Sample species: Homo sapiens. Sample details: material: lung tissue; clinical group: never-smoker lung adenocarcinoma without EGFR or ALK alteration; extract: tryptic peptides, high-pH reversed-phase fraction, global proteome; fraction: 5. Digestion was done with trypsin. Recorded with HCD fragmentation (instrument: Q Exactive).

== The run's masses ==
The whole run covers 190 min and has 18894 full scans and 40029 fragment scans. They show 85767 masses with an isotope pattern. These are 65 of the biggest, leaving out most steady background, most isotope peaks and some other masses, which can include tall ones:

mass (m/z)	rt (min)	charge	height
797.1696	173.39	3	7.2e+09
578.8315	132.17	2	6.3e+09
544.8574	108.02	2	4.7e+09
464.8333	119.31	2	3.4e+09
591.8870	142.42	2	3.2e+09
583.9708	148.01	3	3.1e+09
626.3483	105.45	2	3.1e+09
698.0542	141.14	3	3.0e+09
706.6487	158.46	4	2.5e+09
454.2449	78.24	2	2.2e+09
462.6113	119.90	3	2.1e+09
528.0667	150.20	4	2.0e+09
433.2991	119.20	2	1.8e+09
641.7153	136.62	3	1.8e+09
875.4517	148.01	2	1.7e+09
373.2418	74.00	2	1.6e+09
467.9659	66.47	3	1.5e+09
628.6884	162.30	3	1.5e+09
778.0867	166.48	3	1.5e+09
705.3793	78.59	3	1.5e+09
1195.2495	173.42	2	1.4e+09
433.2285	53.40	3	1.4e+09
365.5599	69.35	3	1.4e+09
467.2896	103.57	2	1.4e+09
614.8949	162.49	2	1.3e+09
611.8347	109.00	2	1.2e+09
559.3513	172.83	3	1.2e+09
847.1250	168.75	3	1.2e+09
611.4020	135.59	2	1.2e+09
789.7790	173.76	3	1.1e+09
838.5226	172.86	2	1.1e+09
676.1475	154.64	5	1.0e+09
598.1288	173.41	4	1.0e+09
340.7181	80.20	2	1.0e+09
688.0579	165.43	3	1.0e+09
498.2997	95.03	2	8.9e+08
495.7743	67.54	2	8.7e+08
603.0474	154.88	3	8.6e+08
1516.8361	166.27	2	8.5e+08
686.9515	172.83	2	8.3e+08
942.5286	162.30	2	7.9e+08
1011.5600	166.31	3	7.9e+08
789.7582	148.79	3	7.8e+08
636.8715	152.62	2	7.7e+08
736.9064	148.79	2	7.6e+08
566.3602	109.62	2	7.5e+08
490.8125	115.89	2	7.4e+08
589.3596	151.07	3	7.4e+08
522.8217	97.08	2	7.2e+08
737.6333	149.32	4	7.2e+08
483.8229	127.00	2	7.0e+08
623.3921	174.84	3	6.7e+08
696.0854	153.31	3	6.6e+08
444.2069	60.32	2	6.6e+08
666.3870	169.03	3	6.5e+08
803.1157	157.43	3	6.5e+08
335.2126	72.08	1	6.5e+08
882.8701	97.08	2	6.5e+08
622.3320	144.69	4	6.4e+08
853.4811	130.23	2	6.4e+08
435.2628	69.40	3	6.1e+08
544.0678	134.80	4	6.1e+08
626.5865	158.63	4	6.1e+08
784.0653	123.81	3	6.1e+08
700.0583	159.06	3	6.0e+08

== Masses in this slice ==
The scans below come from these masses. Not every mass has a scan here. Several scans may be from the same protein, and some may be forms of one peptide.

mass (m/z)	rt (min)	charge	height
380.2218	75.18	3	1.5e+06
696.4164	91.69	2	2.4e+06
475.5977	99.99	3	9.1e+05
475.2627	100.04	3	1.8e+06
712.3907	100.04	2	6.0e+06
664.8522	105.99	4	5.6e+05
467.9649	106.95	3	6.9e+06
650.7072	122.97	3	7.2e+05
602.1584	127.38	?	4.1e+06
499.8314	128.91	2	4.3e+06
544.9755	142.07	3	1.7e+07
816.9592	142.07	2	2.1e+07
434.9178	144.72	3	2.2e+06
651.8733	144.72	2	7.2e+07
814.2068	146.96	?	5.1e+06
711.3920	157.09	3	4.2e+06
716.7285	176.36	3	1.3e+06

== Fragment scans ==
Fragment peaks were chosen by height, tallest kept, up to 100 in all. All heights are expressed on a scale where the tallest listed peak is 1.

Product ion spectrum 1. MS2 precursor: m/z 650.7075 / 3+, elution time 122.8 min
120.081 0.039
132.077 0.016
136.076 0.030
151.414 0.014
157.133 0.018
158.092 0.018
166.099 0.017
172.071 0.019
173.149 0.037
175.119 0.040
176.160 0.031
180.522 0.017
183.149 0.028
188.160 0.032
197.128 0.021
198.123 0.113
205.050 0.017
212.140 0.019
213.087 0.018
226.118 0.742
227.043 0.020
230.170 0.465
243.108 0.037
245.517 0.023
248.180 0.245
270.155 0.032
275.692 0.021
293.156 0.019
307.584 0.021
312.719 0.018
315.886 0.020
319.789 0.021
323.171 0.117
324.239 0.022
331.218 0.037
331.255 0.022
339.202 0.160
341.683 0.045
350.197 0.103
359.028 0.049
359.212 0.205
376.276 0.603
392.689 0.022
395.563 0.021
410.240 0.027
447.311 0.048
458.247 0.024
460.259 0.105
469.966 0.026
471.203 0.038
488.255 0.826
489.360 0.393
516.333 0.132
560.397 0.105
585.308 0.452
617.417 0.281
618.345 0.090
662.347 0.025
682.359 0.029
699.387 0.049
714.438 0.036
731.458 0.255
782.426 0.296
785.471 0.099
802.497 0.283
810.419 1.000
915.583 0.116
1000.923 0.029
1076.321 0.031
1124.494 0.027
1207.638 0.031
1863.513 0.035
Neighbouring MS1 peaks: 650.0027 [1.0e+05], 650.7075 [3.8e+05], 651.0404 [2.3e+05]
Fragment matches: y1 at 376.276; y2 at 489.360; y3 at 560.397; y4 at 617.417; y5 at 731.458; y6 at 802.497; y7 at 915.583; b1 at 359.212; b2 at 488.255; b3 at 585.308; b4 at 682.359; b5 at 810.419; y5-NH3 at 714.438; y6-NH3 at 785.471; a1 at 331.218; a2 at 460.259; a5 at 782.426; internal-NG at 172.071; internal-PQ-CO at 198.123; internal-PQ at 226.118; internal-ANG at 243.108; internal-PPQ at 323.171; internal-PQL at 339.202; internal-PQLA at 410.240; whole tag at 230.170
Possible sequences:
1) (tmt)-EEPPQPQLANGALK(tmt) | 99%
Source protein: GEL complex subunit OPTI (RAB5IF, Q9BUV8)

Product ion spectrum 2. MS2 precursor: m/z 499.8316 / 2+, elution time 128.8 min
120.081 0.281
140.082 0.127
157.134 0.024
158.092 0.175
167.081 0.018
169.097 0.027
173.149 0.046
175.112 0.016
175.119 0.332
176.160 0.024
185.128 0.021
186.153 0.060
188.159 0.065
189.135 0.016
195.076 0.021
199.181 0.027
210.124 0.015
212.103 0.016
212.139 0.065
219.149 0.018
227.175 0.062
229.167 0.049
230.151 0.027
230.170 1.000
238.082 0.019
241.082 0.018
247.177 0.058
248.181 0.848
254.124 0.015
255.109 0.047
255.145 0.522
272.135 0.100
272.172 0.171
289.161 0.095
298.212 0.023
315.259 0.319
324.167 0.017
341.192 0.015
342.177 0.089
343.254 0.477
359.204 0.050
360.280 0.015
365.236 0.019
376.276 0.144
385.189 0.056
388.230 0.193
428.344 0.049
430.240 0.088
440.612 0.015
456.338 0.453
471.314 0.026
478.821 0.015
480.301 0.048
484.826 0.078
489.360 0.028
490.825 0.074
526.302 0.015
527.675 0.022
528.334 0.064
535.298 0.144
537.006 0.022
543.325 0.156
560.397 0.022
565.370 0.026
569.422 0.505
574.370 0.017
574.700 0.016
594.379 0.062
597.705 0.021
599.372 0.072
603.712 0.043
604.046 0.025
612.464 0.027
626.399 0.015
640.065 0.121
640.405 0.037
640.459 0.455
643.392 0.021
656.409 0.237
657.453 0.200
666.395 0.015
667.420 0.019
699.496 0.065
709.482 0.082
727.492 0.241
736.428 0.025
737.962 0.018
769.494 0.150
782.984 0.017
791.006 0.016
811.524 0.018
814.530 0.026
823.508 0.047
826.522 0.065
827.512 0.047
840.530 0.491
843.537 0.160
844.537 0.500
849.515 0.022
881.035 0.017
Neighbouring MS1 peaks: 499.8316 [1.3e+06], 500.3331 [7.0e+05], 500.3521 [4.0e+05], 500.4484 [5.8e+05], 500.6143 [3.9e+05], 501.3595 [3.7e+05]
Fragment matches: y1 at 175.119; y2 at 272.172; y3 at 359.204; y4 at 430.240; y5 at 543.325; y6 at 656.409; b1 at 343.254; b2 at 456.338; b3 at 569.422; b4 at 640.459; b5 at 727.492; y1-NH3 at 158.092; y2-NH3 at 255.145; y3-H2O at 341.192; y3-NH3 at 342.177; y5-NH3 at 526.302; b5-H2O at 709.482; a1 at 315.259; a2 at 428.344; a4 at 612.464; a5 at 699.496; precursor-H2O++ at 490.825; internal-LA-CO at 157.134; internal-LA at 185.128; internal-LL-CO at 199.181; internal-LL at 227.175; internal-LLA at 298.212; whole tag at 230.170
Possible sequences:
1) (tmt)-LLLASPR | 99%
Source protein: Protein-arginine deiminase type-4 (PADI4, Q9UM07) (or a close relative)

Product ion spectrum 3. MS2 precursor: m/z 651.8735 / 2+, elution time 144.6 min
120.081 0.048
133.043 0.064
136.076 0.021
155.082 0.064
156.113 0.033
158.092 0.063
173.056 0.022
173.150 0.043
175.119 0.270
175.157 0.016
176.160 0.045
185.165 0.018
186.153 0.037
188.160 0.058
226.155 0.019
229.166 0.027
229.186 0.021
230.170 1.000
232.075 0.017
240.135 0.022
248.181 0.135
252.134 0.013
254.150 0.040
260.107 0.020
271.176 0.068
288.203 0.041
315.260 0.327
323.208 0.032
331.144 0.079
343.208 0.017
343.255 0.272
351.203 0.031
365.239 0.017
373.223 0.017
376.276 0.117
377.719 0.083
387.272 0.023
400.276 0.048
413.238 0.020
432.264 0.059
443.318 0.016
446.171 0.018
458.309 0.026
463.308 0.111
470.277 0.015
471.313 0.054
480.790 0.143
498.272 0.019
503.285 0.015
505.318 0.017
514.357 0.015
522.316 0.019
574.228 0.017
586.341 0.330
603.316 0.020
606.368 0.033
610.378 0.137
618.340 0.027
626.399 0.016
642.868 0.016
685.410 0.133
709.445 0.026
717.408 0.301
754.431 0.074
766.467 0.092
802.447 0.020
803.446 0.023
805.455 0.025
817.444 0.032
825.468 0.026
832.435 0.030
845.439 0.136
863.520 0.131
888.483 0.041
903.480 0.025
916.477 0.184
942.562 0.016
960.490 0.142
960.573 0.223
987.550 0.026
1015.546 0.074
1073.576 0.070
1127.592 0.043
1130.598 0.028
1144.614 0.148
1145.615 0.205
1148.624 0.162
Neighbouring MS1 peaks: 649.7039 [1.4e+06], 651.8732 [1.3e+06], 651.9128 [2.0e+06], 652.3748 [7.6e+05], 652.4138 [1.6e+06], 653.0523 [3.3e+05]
Fragment matches: y1 at 175.119; y2 at 288.203; y3 at 387.272; y4 at 458.309; y5 at 618.340; y6 at 717.408; y7 at 832.435; y8 at 903.480; y9 at 960.490; b1 at 343.255; b2 at 400.276; b3 at 471.313; b4 at 586.341; b5 at 685.410; b6 at 845.439; b7 at 916.477; b8 at 1015.546; y1-NH3 at 158.092; y2-NH3 at 271.176; a1 at 315.260; a3 at 443.318; a6 at 817.444; a7 at 888.483; a8 at 987.550; precursor-H2O++ at 642.868; internal-VC(cam)A at 331.144; internal-ADVC(cam) at 446.171; immonium C(cam) at 133.043; whole tag at 230.170
Possible sequences:
1) (tmt)-LGADVC(cam)AVLR | 99%
Source protein: Phosphomevalonate kinase (PMVK, Q15126)

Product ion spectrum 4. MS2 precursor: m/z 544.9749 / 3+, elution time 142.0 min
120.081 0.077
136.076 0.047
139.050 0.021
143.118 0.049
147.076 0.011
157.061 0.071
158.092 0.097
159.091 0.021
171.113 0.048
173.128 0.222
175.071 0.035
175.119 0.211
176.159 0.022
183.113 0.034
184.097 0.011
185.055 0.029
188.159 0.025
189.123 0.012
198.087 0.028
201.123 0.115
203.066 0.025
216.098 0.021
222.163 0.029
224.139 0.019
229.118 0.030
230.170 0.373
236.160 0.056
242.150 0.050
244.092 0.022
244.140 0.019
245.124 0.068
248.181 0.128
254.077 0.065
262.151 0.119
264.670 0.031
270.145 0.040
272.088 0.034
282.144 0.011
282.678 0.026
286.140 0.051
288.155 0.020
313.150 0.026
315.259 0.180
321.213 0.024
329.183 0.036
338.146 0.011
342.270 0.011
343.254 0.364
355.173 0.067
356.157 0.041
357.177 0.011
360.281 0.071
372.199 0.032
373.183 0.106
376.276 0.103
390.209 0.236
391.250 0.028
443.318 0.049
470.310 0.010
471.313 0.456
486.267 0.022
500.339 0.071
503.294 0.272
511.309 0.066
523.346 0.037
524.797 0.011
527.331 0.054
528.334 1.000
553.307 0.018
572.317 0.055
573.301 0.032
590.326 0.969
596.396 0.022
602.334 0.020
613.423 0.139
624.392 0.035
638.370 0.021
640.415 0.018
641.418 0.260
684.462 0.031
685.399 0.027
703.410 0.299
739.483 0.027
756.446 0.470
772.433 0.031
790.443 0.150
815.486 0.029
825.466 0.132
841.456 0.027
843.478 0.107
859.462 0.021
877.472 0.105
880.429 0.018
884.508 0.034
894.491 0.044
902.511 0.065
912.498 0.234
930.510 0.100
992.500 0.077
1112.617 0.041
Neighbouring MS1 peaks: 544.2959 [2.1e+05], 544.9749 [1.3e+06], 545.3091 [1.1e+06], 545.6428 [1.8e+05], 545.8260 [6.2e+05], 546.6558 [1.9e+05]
Fragment matches: y1 at 175.119; y2 at 262.151; y3 at 390.209; y4 at 503.294; y5 at 590.326; y6 at 703.410; y7 at 790.443; y8 at 877.472; y9 at 992.500; b1 at 343.254; b2 at 471.313; b3 at 528.334; b4 at 641.418; b5 at 756.446; b6 at 843.478; b7 at 930.510; y1-NH3 at 158.092; y2-H2O at 244.140; y2-NH3 at 245.124; y3-H2O at 372.199; y3-NH3 at 373.183; y4-NH3 at 486.267; y5-H2O at 572.317; y5-NH3 at 573.301; y6-H2O at 685.399; y7-H2O at 772.433; y8-H2O at 859.462; b3-NH3 at 511.309; b4-NH3 at 624.392; b6-H2O at 825.466; b7-H2O at 912.498; b9-H2O at 1112.617; a1 at 315.259; a2 at 443.318; a3 at 500.339; a4 at 613.423; a6 at 815.486; a7 at 902.511; internal-GL-CO at 143.118; internal-SS-CO at 147.076; internal-SS-H2O at 157.061; internal-GL at 171.113; internal-SL-CO at 173.128; internal-SS at 175.071; internal-SL-H2O at 183.113; internal-DS-H2O at 185.055; internal-QS-H2O at 198.087; internal-SL at 201.123; internal-DS at 203.066; internal-QS at 216.098; internal-LD at 229.118; internal-LQ at 242.150; internal-SSL-H2O at 270.145; internal-GLD at 286.140; internal-SSL at 288.155; internal-SLQ at 329.183; whole tag at 230.170
Possible sequences:
1) (tmt)-IQGLDSSLSLQSR | 99%
Source protein: Intermembrane lipid transfer protein VPS13C (VPS13C, Q709C8)

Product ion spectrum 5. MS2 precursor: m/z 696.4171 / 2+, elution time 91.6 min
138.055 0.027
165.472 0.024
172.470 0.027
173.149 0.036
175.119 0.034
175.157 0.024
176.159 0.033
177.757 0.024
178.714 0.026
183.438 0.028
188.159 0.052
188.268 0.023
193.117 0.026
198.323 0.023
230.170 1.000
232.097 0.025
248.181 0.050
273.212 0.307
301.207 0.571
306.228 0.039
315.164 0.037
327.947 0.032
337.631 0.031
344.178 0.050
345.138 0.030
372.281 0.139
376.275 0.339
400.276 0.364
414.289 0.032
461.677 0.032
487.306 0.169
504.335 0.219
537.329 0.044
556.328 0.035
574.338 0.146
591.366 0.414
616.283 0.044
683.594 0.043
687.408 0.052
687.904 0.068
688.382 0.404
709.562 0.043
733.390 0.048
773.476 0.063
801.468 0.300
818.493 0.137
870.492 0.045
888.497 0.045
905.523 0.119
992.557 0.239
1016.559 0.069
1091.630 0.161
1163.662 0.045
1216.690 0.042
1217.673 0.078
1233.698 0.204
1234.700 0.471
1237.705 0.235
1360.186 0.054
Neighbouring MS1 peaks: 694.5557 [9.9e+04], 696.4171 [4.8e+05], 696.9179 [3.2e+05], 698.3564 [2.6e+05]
Fragment matches: y1 at 376.275; y2 at 504.335; y3 at 591.366; y5 at 818.493; y6 at 905.523; y7 at 992.557; y8 at 1091.630; b1 at 301.207; b2 at 400.276; b3 at 487.306; b4 at 574.338; b5 at 688.382; b6 at 801.468; b7 at 888.497; b8 at 1016.559; b4-H2O at 556.328; b7-H2O at 870.492; a1 at 273.212; a2 at 372.281; a6 at 773.476; precursor-H2O++ at 687.408; precursor-NH3++ at 687.904; internal-SNI at 315.164; whole tag at 230.170
Possible sequences:
1) (tmt)-AVSSNISQK(tmt) | 99%
Source protein: Intermembrane lipid transfer protein VPS13C (VPS13C, Q709C8)

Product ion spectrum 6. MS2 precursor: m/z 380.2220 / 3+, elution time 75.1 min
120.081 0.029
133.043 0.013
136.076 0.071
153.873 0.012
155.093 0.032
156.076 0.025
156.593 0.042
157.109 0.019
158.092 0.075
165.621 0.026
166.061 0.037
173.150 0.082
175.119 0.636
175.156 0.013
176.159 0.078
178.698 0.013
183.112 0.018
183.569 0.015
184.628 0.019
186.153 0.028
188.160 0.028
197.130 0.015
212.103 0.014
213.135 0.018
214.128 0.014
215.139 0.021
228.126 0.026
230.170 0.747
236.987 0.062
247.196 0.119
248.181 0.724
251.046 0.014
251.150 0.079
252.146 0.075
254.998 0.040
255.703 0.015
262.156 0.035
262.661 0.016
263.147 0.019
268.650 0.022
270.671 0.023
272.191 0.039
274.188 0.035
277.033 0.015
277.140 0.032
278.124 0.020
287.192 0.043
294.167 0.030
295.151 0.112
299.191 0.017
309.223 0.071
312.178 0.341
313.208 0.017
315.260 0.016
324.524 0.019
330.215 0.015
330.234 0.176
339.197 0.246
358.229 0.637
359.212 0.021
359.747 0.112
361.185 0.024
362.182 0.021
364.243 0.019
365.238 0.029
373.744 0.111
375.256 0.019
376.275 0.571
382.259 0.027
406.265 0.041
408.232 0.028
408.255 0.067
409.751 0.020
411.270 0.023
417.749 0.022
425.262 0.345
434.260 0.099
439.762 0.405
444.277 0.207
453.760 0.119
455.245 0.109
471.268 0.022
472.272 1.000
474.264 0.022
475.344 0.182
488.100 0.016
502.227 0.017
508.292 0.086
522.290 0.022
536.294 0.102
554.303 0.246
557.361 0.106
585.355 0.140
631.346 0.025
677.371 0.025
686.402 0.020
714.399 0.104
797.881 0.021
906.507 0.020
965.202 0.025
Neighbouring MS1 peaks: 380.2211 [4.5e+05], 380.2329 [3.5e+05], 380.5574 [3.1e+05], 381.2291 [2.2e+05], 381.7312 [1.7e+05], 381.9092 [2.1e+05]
Fragment matches: y1 at 175.119; y2 at 312.178; y2++ at 156.593; y3 at 425.262; y3++ at 213.135; y4 at 554.303; b1 at 358.229; b2 at 472.272; b3 at 585.355; b4 at 714.399; y1-H2O at 157.109; y1-NH3 at 158.092; y2-H2O at 294.167; y2-NH3 at 295.151; y3-NH3 at 408.232; y4-H2O at 536.294; y4-H2O++ at 268.650; b2-NH3 at 455.245; b6-NH3++ at 474.264; a1 at 330.234; a2 at 444.277; a3 at 557.361; a4 at 686.402; internal-IH at 251.150; whole tag at 230.170
Possible sequences:
1) (tmt)-QNLEIHR | 99%
Source protein: RNA-binding protein 6 (RBM6, P78332) (or a close relative)

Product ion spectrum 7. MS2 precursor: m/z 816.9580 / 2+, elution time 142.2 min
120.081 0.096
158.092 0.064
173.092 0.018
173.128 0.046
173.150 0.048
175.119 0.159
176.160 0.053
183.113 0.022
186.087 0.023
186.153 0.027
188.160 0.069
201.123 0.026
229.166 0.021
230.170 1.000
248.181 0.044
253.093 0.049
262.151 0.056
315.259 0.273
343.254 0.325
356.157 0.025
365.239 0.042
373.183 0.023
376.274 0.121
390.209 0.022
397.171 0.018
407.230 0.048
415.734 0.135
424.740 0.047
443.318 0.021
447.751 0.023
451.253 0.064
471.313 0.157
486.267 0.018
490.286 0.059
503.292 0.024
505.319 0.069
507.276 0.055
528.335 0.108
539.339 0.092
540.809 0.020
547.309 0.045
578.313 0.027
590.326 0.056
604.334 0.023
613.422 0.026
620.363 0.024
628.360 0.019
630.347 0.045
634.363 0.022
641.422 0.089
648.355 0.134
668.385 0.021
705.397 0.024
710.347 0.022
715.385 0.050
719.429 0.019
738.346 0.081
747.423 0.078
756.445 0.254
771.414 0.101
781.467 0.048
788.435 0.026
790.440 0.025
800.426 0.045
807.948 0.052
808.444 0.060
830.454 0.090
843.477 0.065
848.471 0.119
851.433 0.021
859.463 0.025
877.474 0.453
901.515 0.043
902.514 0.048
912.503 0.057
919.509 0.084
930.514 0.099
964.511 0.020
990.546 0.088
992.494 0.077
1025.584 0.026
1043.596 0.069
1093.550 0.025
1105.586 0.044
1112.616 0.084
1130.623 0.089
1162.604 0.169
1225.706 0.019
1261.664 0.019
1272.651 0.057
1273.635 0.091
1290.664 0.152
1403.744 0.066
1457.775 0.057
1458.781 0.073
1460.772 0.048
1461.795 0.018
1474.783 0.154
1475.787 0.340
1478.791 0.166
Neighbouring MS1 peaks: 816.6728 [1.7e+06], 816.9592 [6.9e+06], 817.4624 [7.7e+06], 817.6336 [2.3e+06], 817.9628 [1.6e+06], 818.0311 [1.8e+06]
The same neutral mass as scan 4, in a different charge state and at about the same time. Shared peaks include scan 4's y1, y2, y3, y4, y5, y7, y8 and y9.
Fragment matches: y1 at 175.119; y2 at 262.151; y3 at 390.209; y4 at 503.292; y5 at 590.326; y7 at 790.440; y8 at 877.474; y9 at 992.494; y10 at 1105.586; y11 at 1162.604; y12 at 1290.664; b1 at 343.254; b2 at 471.313; b3 at 528.335; b4 at 641.422; b5 at 756.445; b6 at 843.477; b7 at 930.514; b8 at 1043.596; b9 at 1130.623; y1-NH3 at 158.092; y3-NH3 at 373.183; y4-NH3 at 486.267; y8-H2O at 859.463; y12-H2O at 1272.651; y12-NH3 at 1273.635; b7-H2O at 912.503; b8-H2O at 1025.584; b9-H2O at 1112.616; b10-H2O at 1225.706; a1 at 315.259; a2 at 443.318; a4 at 613.422; a7 at 902.514; precursor-H2O++ at 807.948; precursor-NH3++ at 808.444; internal-SL-CO at 173.128; internal-SL-H2O at 183.113; internal-QG at 186.087; internal-SL at 201.123; whole tag at 230.170
Possible sequences:
1) (tmt)-IQGLDSSLSLQSR | 99%
Source protein: Intermembrane lipid transfer protein VPS13C (VPS13C, Q709C8)

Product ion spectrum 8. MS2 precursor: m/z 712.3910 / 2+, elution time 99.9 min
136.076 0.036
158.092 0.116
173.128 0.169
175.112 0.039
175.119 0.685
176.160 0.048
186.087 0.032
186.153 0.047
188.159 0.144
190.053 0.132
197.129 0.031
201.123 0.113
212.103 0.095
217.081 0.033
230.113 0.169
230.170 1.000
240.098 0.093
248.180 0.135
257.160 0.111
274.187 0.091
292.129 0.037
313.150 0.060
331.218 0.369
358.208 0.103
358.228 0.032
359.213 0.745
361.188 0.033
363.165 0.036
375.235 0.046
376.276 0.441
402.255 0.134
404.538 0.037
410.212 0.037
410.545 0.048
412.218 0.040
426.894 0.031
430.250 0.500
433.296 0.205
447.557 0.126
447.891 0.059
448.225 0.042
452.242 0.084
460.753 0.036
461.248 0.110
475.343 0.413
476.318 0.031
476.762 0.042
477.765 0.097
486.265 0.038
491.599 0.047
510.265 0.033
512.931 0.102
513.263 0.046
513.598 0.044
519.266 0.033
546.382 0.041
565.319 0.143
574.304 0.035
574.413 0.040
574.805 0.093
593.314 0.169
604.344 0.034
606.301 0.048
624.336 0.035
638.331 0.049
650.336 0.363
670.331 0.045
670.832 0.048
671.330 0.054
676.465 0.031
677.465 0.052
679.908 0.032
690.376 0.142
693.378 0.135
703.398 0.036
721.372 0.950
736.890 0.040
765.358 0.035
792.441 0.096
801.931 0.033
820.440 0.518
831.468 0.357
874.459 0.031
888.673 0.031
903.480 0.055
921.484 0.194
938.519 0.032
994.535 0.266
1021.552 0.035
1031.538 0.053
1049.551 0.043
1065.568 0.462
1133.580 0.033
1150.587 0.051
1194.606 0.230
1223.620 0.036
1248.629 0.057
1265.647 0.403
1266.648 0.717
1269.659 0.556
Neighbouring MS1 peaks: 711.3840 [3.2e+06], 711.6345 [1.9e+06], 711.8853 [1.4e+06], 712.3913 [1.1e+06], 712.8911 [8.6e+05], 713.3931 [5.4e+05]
Fragment matches: y1 at 175.119; y2 at 274.187; y3 at 375.235; y5 at 604.344; y8 at 831.468; y9 at 994.535; y10 at 1065.568; b1 at 359.213; b2 at 430.250; b3 at 593.314; b4 at 650.336; b5 at 721.372; b6 at 820.440; b7 at 921.484; b8 at 1049.551; b9 at 1150.587; y1-NH3 at 158.092; y2-NH3 at 257.160; y3-NH3 at 358.208; y4-NH3 at 486.265; b7-H2O at 903.480; b8-H2O at 1031.538; a1 at 331.218; a2 at 402.255; a3 at 565.319; a5 at 693.378; a6 at 792.441; a8 at 1021.552; internal-VT-CO at 173.128; internal-VT at 201.123; internal-TQ-H2O at 212.103; internal-TQ at 230.113; internal-AYG at 292.129; internal-AYGA at 363.165; immonium Y at 136.076; whole tag at 230.170
Possible sequences:
1) (tmt)-EAYGAVTQTVR | 99%
Source protein: Phosphomevalonate kinase (PMVK, Q15126)

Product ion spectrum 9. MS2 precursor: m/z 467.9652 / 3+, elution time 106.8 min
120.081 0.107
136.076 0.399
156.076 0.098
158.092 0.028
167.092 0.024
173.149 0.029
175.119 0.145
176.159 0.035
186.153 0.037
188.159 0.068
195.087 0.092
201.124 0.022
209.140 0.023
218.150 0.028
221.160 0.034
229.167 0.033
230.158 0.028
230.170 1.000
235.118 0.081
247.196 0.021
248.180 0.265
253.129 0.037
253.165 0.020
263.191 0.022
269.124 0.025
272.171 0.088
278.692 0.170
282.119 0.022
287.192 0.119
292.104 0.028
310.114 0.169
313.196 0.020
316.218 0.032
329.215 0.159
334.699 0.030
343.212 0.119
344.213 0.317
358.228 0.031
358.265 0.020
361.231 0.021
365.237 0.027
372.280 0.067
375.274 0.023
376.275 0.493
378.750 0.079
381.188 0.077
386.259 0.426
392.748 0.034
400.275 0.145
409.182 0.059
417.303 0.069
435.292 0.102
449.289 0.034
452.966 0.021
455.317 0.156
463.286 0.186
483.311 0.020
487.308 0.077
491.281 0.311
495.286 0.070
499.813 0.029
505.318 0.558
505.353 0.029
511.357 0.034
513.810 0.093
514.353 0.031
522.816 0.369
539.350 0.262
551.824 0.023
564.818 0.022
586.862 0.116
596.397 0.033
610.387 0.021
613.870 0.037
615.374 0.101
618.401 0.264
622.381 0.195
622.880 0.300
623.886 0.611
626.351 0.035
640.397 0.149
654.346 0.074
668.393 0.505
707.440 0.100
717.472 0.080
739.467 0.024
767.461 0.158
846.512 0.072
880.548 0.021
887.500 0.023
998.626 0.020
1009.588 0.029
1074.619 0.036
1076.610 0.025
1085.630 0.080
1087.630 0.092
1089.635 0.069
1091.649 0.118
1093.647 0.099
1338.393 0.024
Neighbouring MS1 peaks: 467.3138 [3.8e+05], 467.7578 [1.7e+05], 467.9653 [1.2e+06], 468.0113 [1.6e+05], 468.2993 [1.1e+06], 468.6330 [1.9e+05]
Fragment matches: y1 at 376.275; y2 at 505.318; y2++ at 253.165; y3 at 618.401; y4 at 717.472; y5 at 846.512; b1 at 287.192; b2 at 400.275; b3++ at 278.692; b4++ at 343.212; b5++ at 392.748; b6++ at 449.289; b7++ at 513.810; y1-H2O at 358.265; y2-H2O at 487.308; b3-NH3 at 539.350; b4-NH3 at 668.393; b4-NH3++ at 334.699; b5-NH3 at 767.461; b6-NH3 at 880.548; b7-NH3 at 1009.588; a2 at 372.280; whole tag at 230.170
Possible sequences:
1) (tmt)-GLREVIEK(tmt) | 99%
Source protein: Phospholipid transfer protein (PLTP, P55058)

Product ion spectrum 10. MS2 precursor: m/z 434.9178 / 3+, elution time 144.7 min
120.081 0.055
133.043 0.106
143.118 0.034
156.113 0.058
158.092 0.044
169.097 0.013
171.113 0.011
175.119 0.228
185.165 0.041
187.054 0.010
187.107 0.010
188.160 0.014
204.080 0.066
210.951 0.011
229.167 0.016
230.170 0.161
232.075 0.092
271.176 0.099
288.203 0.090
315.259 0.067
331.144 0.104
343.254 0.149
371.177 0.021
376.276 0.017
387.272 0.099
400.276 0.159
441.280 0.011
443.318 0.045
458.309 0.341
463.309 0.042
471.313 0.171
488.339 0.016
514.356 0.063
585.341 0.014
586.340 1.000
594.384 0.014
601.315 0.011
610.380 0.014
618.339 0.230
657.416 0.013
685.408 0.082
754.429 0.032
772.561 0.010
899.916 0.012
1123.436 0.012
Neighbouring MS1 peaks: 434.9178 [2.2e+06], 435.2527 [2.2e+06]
Same neutral mass as scan 3, in a different charge state and at about the same time. The peaks in common include scan 3's b3, b4, b5, y1, y2, y3, y4 and y5.
Fragment matches: y1 at 175.119; y2 at 288.203; y3 at 387.272; y4 at 458.309; y5 at 618.339; b1 at 343.254; b2 at 400.276; b3 at 471.313; b4 at 586.340; b5 at 685.408; y1-NH3 at 158.092; y2-NH3 at 271.176; y4-NH3 at 441.280; y5-NH3 at 601.315; a1 at 315.259; a3 at 443.318; a5 at 657.416; internal-AV-CO at 143.118; internal-AV at 171.113; internal-C(cam)A-CO at 204.080; internal-C(cam)A at 232.075; internal-VC(cam)A at 331.144; immonium C(cam) at 133.043; whole tag at 230.170
Possible sequences:
1) (tmt)-LGADVC(cam)AVLR | 99%
Source protein: Phosphomevalonate kinase (PMVK, Q15126)

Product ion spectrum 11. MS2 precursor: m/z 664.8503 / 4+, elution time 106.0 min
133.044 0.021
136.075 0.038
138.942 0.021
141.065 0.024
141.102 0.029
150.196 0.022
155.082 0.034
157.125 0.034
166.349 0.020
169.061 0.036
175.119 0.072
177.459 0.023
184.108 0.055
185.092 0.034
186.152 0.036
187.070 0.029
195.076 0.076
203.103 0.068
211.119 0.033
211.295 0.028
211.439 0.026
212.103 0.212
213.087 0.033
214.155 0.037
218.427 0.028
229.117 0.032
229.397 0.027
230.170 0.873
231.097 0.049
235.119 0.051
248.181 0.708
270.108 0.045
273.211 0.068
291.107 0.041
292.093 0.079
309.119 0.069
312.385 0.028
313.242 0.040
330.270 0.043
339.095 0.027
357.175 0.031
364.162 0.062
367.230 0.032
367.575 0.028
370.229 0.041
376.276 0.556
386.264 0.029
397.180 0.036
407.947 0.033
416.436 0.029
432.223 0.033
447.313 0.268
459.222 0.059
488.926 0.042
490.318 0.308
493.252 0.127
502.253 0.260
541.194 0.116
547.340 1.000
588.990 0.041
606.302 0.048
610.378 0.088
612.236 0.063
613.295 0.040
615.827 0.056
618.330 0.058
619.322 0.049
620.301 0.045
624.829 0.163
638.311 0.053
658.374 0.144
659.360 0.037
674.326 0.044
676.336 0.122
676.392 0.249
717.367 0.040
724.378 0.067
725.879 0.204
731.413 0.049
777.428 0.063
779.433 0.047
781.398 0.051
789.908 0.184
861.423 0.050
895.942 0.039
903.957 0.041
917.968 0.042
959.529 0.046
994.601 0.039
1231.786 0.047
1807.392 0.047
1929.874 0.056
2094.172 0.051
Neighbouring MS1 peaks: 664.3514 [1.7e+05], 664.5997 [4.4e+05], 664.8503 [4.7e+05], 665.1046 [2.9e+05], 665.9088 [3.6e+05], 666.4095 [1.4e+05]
Fragment matches: y1 at 376.276; y2 at 490.318; y3 at 547.340; y5 at 777.428; b12++ at 725.879; b13++ at 789.908; b15++ at 903.957; y4-H2O at 658.374; y4-NH3 at 659.360; b12-NH3++ at 717.367; b13-NH3++ at 781.398; internal-QID at 357.175; whole tag at 230.170
Possible sequences:
1) (tmt)-NPNASHSDSVLVQIDATEGNK(tmt) at M+2 | 90%
Source protein: Intermembrane lipid transfer protein VPS13C (VPS13C, Q709C8)

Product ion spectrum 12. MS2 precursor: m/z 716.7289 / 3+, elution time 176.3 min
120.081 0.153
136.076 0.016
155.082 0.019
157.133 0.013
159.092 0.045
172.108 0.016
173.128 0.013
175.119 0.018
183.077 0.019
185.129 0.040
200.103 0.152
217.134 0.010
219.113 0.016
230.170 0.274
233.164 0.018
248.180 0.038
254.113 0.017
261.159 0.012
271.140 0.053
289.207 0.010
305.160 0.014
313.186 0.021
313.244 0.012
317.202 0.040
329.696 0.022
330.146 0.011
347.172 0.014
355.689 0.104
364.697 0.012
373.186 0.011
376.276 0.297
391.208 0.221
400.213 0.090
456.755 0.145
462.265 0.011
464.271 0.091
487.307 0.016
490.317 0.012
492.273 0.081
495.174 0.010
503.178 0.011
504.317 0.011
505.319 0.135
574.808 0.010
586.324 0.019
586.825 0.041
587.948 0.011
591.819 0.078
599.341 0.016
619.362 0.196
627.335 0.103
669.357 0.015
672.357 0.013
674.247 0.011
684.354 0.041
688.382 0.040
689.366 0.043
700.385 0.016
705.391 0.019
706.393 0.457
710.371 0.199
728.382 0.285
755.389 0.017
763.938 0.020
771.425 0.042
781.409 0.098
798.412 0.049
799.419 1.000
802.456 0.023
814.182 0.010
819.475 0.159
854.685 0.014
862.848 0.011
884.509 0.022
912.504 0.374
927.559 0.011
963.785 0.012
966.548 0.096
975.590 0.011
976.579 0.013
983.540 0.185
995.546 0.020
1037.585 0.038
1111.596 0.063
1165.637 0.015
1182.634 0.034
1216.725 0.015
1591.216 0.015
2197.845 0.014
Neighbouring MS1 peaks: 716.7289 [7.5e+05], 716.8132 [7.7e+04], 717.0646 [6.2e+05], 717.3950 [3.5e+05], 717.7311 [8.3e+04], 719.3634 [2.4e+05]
Fragment matches: y1 at 376.276; y2 at 505.319; y3 at 619.362; y4 at 706.393; y5 at 819.475; y6 at 966.548; y7 at 1037.585; y8 at 1165.637; b1 at 317.202; b2 at 464.271; b3 at 627.335; b4 at 728.382; b5 at 799.419; b6 at 912.504; b7 at 983.540; b8 at 1111.596; b9 at 1182.634; y2-H2O at 487.307; y4-H2O at 688.382; y4-NH3 at 689.366; y5-NH3 at 802.456; y8-NH3++ at 574.808; b4-H2O at 710.371; b5-H2O at 781.409; a1 at 289.207; a3 at 599.341; a4 at 700.385; a5 at 771.425; a6 at 884.509; internal-AI-CO at 157.133; internal-AQ-CO at 172.108; internal-AI at 185.129; internal-AQ at 200.103; internal-AF at 219.113; internal-FL-CO at 233.164; internal-FL at 261.159; internal-AQA at 271.140; internal-IAQ at 313.186; internal-QAF at 347.172; immonium F at 120.081; immonium Y at 136.076; whole tag at 230.170
Possible sequences:
1) (tmt)-SFYTAIAQAFLSNEK(tmt) | 99%
Source protein: E3 ubiquitin-protein ligase UBR5 (UBR5, O95071)

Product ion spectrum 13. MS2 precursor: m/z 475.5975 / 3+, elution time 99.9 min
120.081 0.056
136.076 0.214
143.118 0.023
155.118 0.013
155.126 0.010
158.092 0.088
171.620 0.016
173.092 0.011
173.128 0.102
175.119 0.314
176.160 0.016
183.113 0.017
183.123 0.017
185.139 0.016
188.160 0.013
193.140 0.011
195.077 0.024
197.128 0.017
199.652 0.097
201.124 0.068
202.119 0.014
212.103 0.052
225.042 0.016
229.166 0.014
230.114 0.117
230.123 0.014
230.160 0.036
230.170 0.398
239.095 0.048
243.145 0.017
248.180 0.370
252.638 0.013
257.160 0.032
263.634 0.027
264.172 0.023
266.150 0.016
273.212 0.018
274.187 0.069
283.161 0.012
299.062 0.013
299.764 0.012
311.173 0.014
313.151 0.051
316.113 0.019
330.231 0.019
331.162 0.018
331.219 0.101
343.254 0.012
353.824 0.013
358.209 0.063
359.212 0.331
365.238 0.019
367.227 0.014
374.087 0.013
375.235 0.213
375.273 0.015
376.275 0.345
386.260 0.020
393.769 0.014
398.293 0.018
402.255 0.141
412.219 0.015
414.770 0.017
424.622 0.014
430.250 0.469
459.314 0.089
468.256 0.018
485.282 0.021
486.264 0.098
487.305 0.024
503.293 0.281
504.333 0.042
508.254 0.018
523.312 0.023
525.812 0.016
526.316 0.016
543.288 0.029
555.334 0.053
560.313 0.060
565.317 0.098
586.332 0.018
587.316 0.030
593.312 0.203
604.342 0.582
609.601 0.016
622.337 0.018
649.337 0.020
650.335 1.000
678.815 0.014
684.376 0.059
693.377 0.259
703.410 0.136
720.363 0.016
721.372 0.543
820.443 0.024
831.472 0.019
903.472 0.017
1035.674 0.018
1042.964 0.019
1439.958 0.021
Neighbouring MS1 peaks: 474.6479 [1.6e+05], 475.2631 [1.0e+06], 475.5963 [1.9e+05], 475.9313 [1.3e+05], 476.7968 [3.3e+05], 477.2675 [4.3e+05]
Fragment matches: y1 at 175.119; y2 at 274.187; y3 at 375.235; y4 at 503.293; y5 at 604.342; y6 at 703.410; y8 at 831.472; b1 at 359.212; b2 at 430.250; b3 at 593.312; b4 at 650.335; b5 at 721.372; b6 at 820.443; y1-NH3 at 158.092; y2-NH3 at 257.160; y3-NH3 at 358.209; y4-H2O at 485.282; y4-NH3 at 486.264; y4-H2O++ at 243.145; y5-H2O at 586.332; y5-NH3 at 587.316; b7-H2O at 903.472; a1 at 331.219; a2 at 402.255; a3 at 565.317; a4 at 622.337; a5 at 693.377; internal-VT-CO at 173.128; internal-VT-H2O at 183.113; internal-VT at 201.124; internal-TQ-CO at 202.119; internal-TQ-H2O at 212.103; internal-TQ at 230.114; internal-TQT-H2O at 313.151; internal-TQT at 331.162; immonium Y at 136.076; whole tag at 230.170
Possible sequences:
1) (tmt)-EAYGAVTQTVR at M+1 | 99%
Source protein: Phosphomevalonate kinase (PMVK, Q15126)

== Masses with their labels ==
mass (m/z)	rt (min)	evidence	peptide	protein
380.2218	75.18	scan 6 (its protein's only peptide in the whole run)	(tmt)-QNLEIHR	RBM6 (or a close relative) (rests on one peptide)
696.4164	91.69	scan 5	(tmt)-AVSSNISQK(tmt)	VPS13C
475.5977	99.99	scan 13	(tmt)-EAYGAVTQTVR at M+1	PMVK
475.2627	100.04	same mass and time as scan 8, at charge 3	(tmt)-EAYGAVTQTVR	PMVK
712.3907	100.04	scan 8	(tmt)-EAYGAVTQTVR	PMVK
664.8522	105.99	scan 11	(tmt)-NPNASHSDSVLVQIDATEGNK(tmt) at M+2	VPS13C
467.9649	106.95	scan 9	(tmt)-GLREVIEK(tmt)	PLTP
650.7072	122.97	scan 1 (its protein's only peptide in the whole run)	(tmt)-EEPPQPQLANGALK(tmt)	RAB5IF (rests on one peptide)
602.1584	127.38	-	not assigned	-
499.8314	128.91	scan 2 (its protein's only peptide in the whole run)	(tmt)-LLLASPR	PADI4 (or a close relative) (rests on one peptide)
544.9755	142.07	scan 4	(tmt)-IQGLDSSLSLQSR	VPS13C
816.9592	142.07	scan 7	(tmt)-IQGLDSSLSLQSR	VPS13C
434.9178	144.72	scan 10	(tmt)-LGADVC(cam)AVLR	PMVK
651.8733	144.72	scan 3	(tmt)-LGADVC(cam)AVLR	PMVK
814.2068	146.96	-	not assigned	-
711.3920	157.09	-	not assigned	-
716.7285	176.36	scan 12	(tmt)-SFYTAIAQAFLSNEK(tmt)	UBR5

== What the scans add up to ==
- Scans 3, 8, 10 and 13: 2 peptides of Phosphomevalonate kinase (PMVK, Q15126). These scans cover residues 33-42 and 120-130 of its 192 residues.
- Scans 4, 5, 7 and 11: 3 peptides of Intermembrane lipid transfer protein VPS13C (VPS13C, Q709C8). These scans cover residues 1109-1121, 1586-1594 and 2517-2537 of its 3753 residues.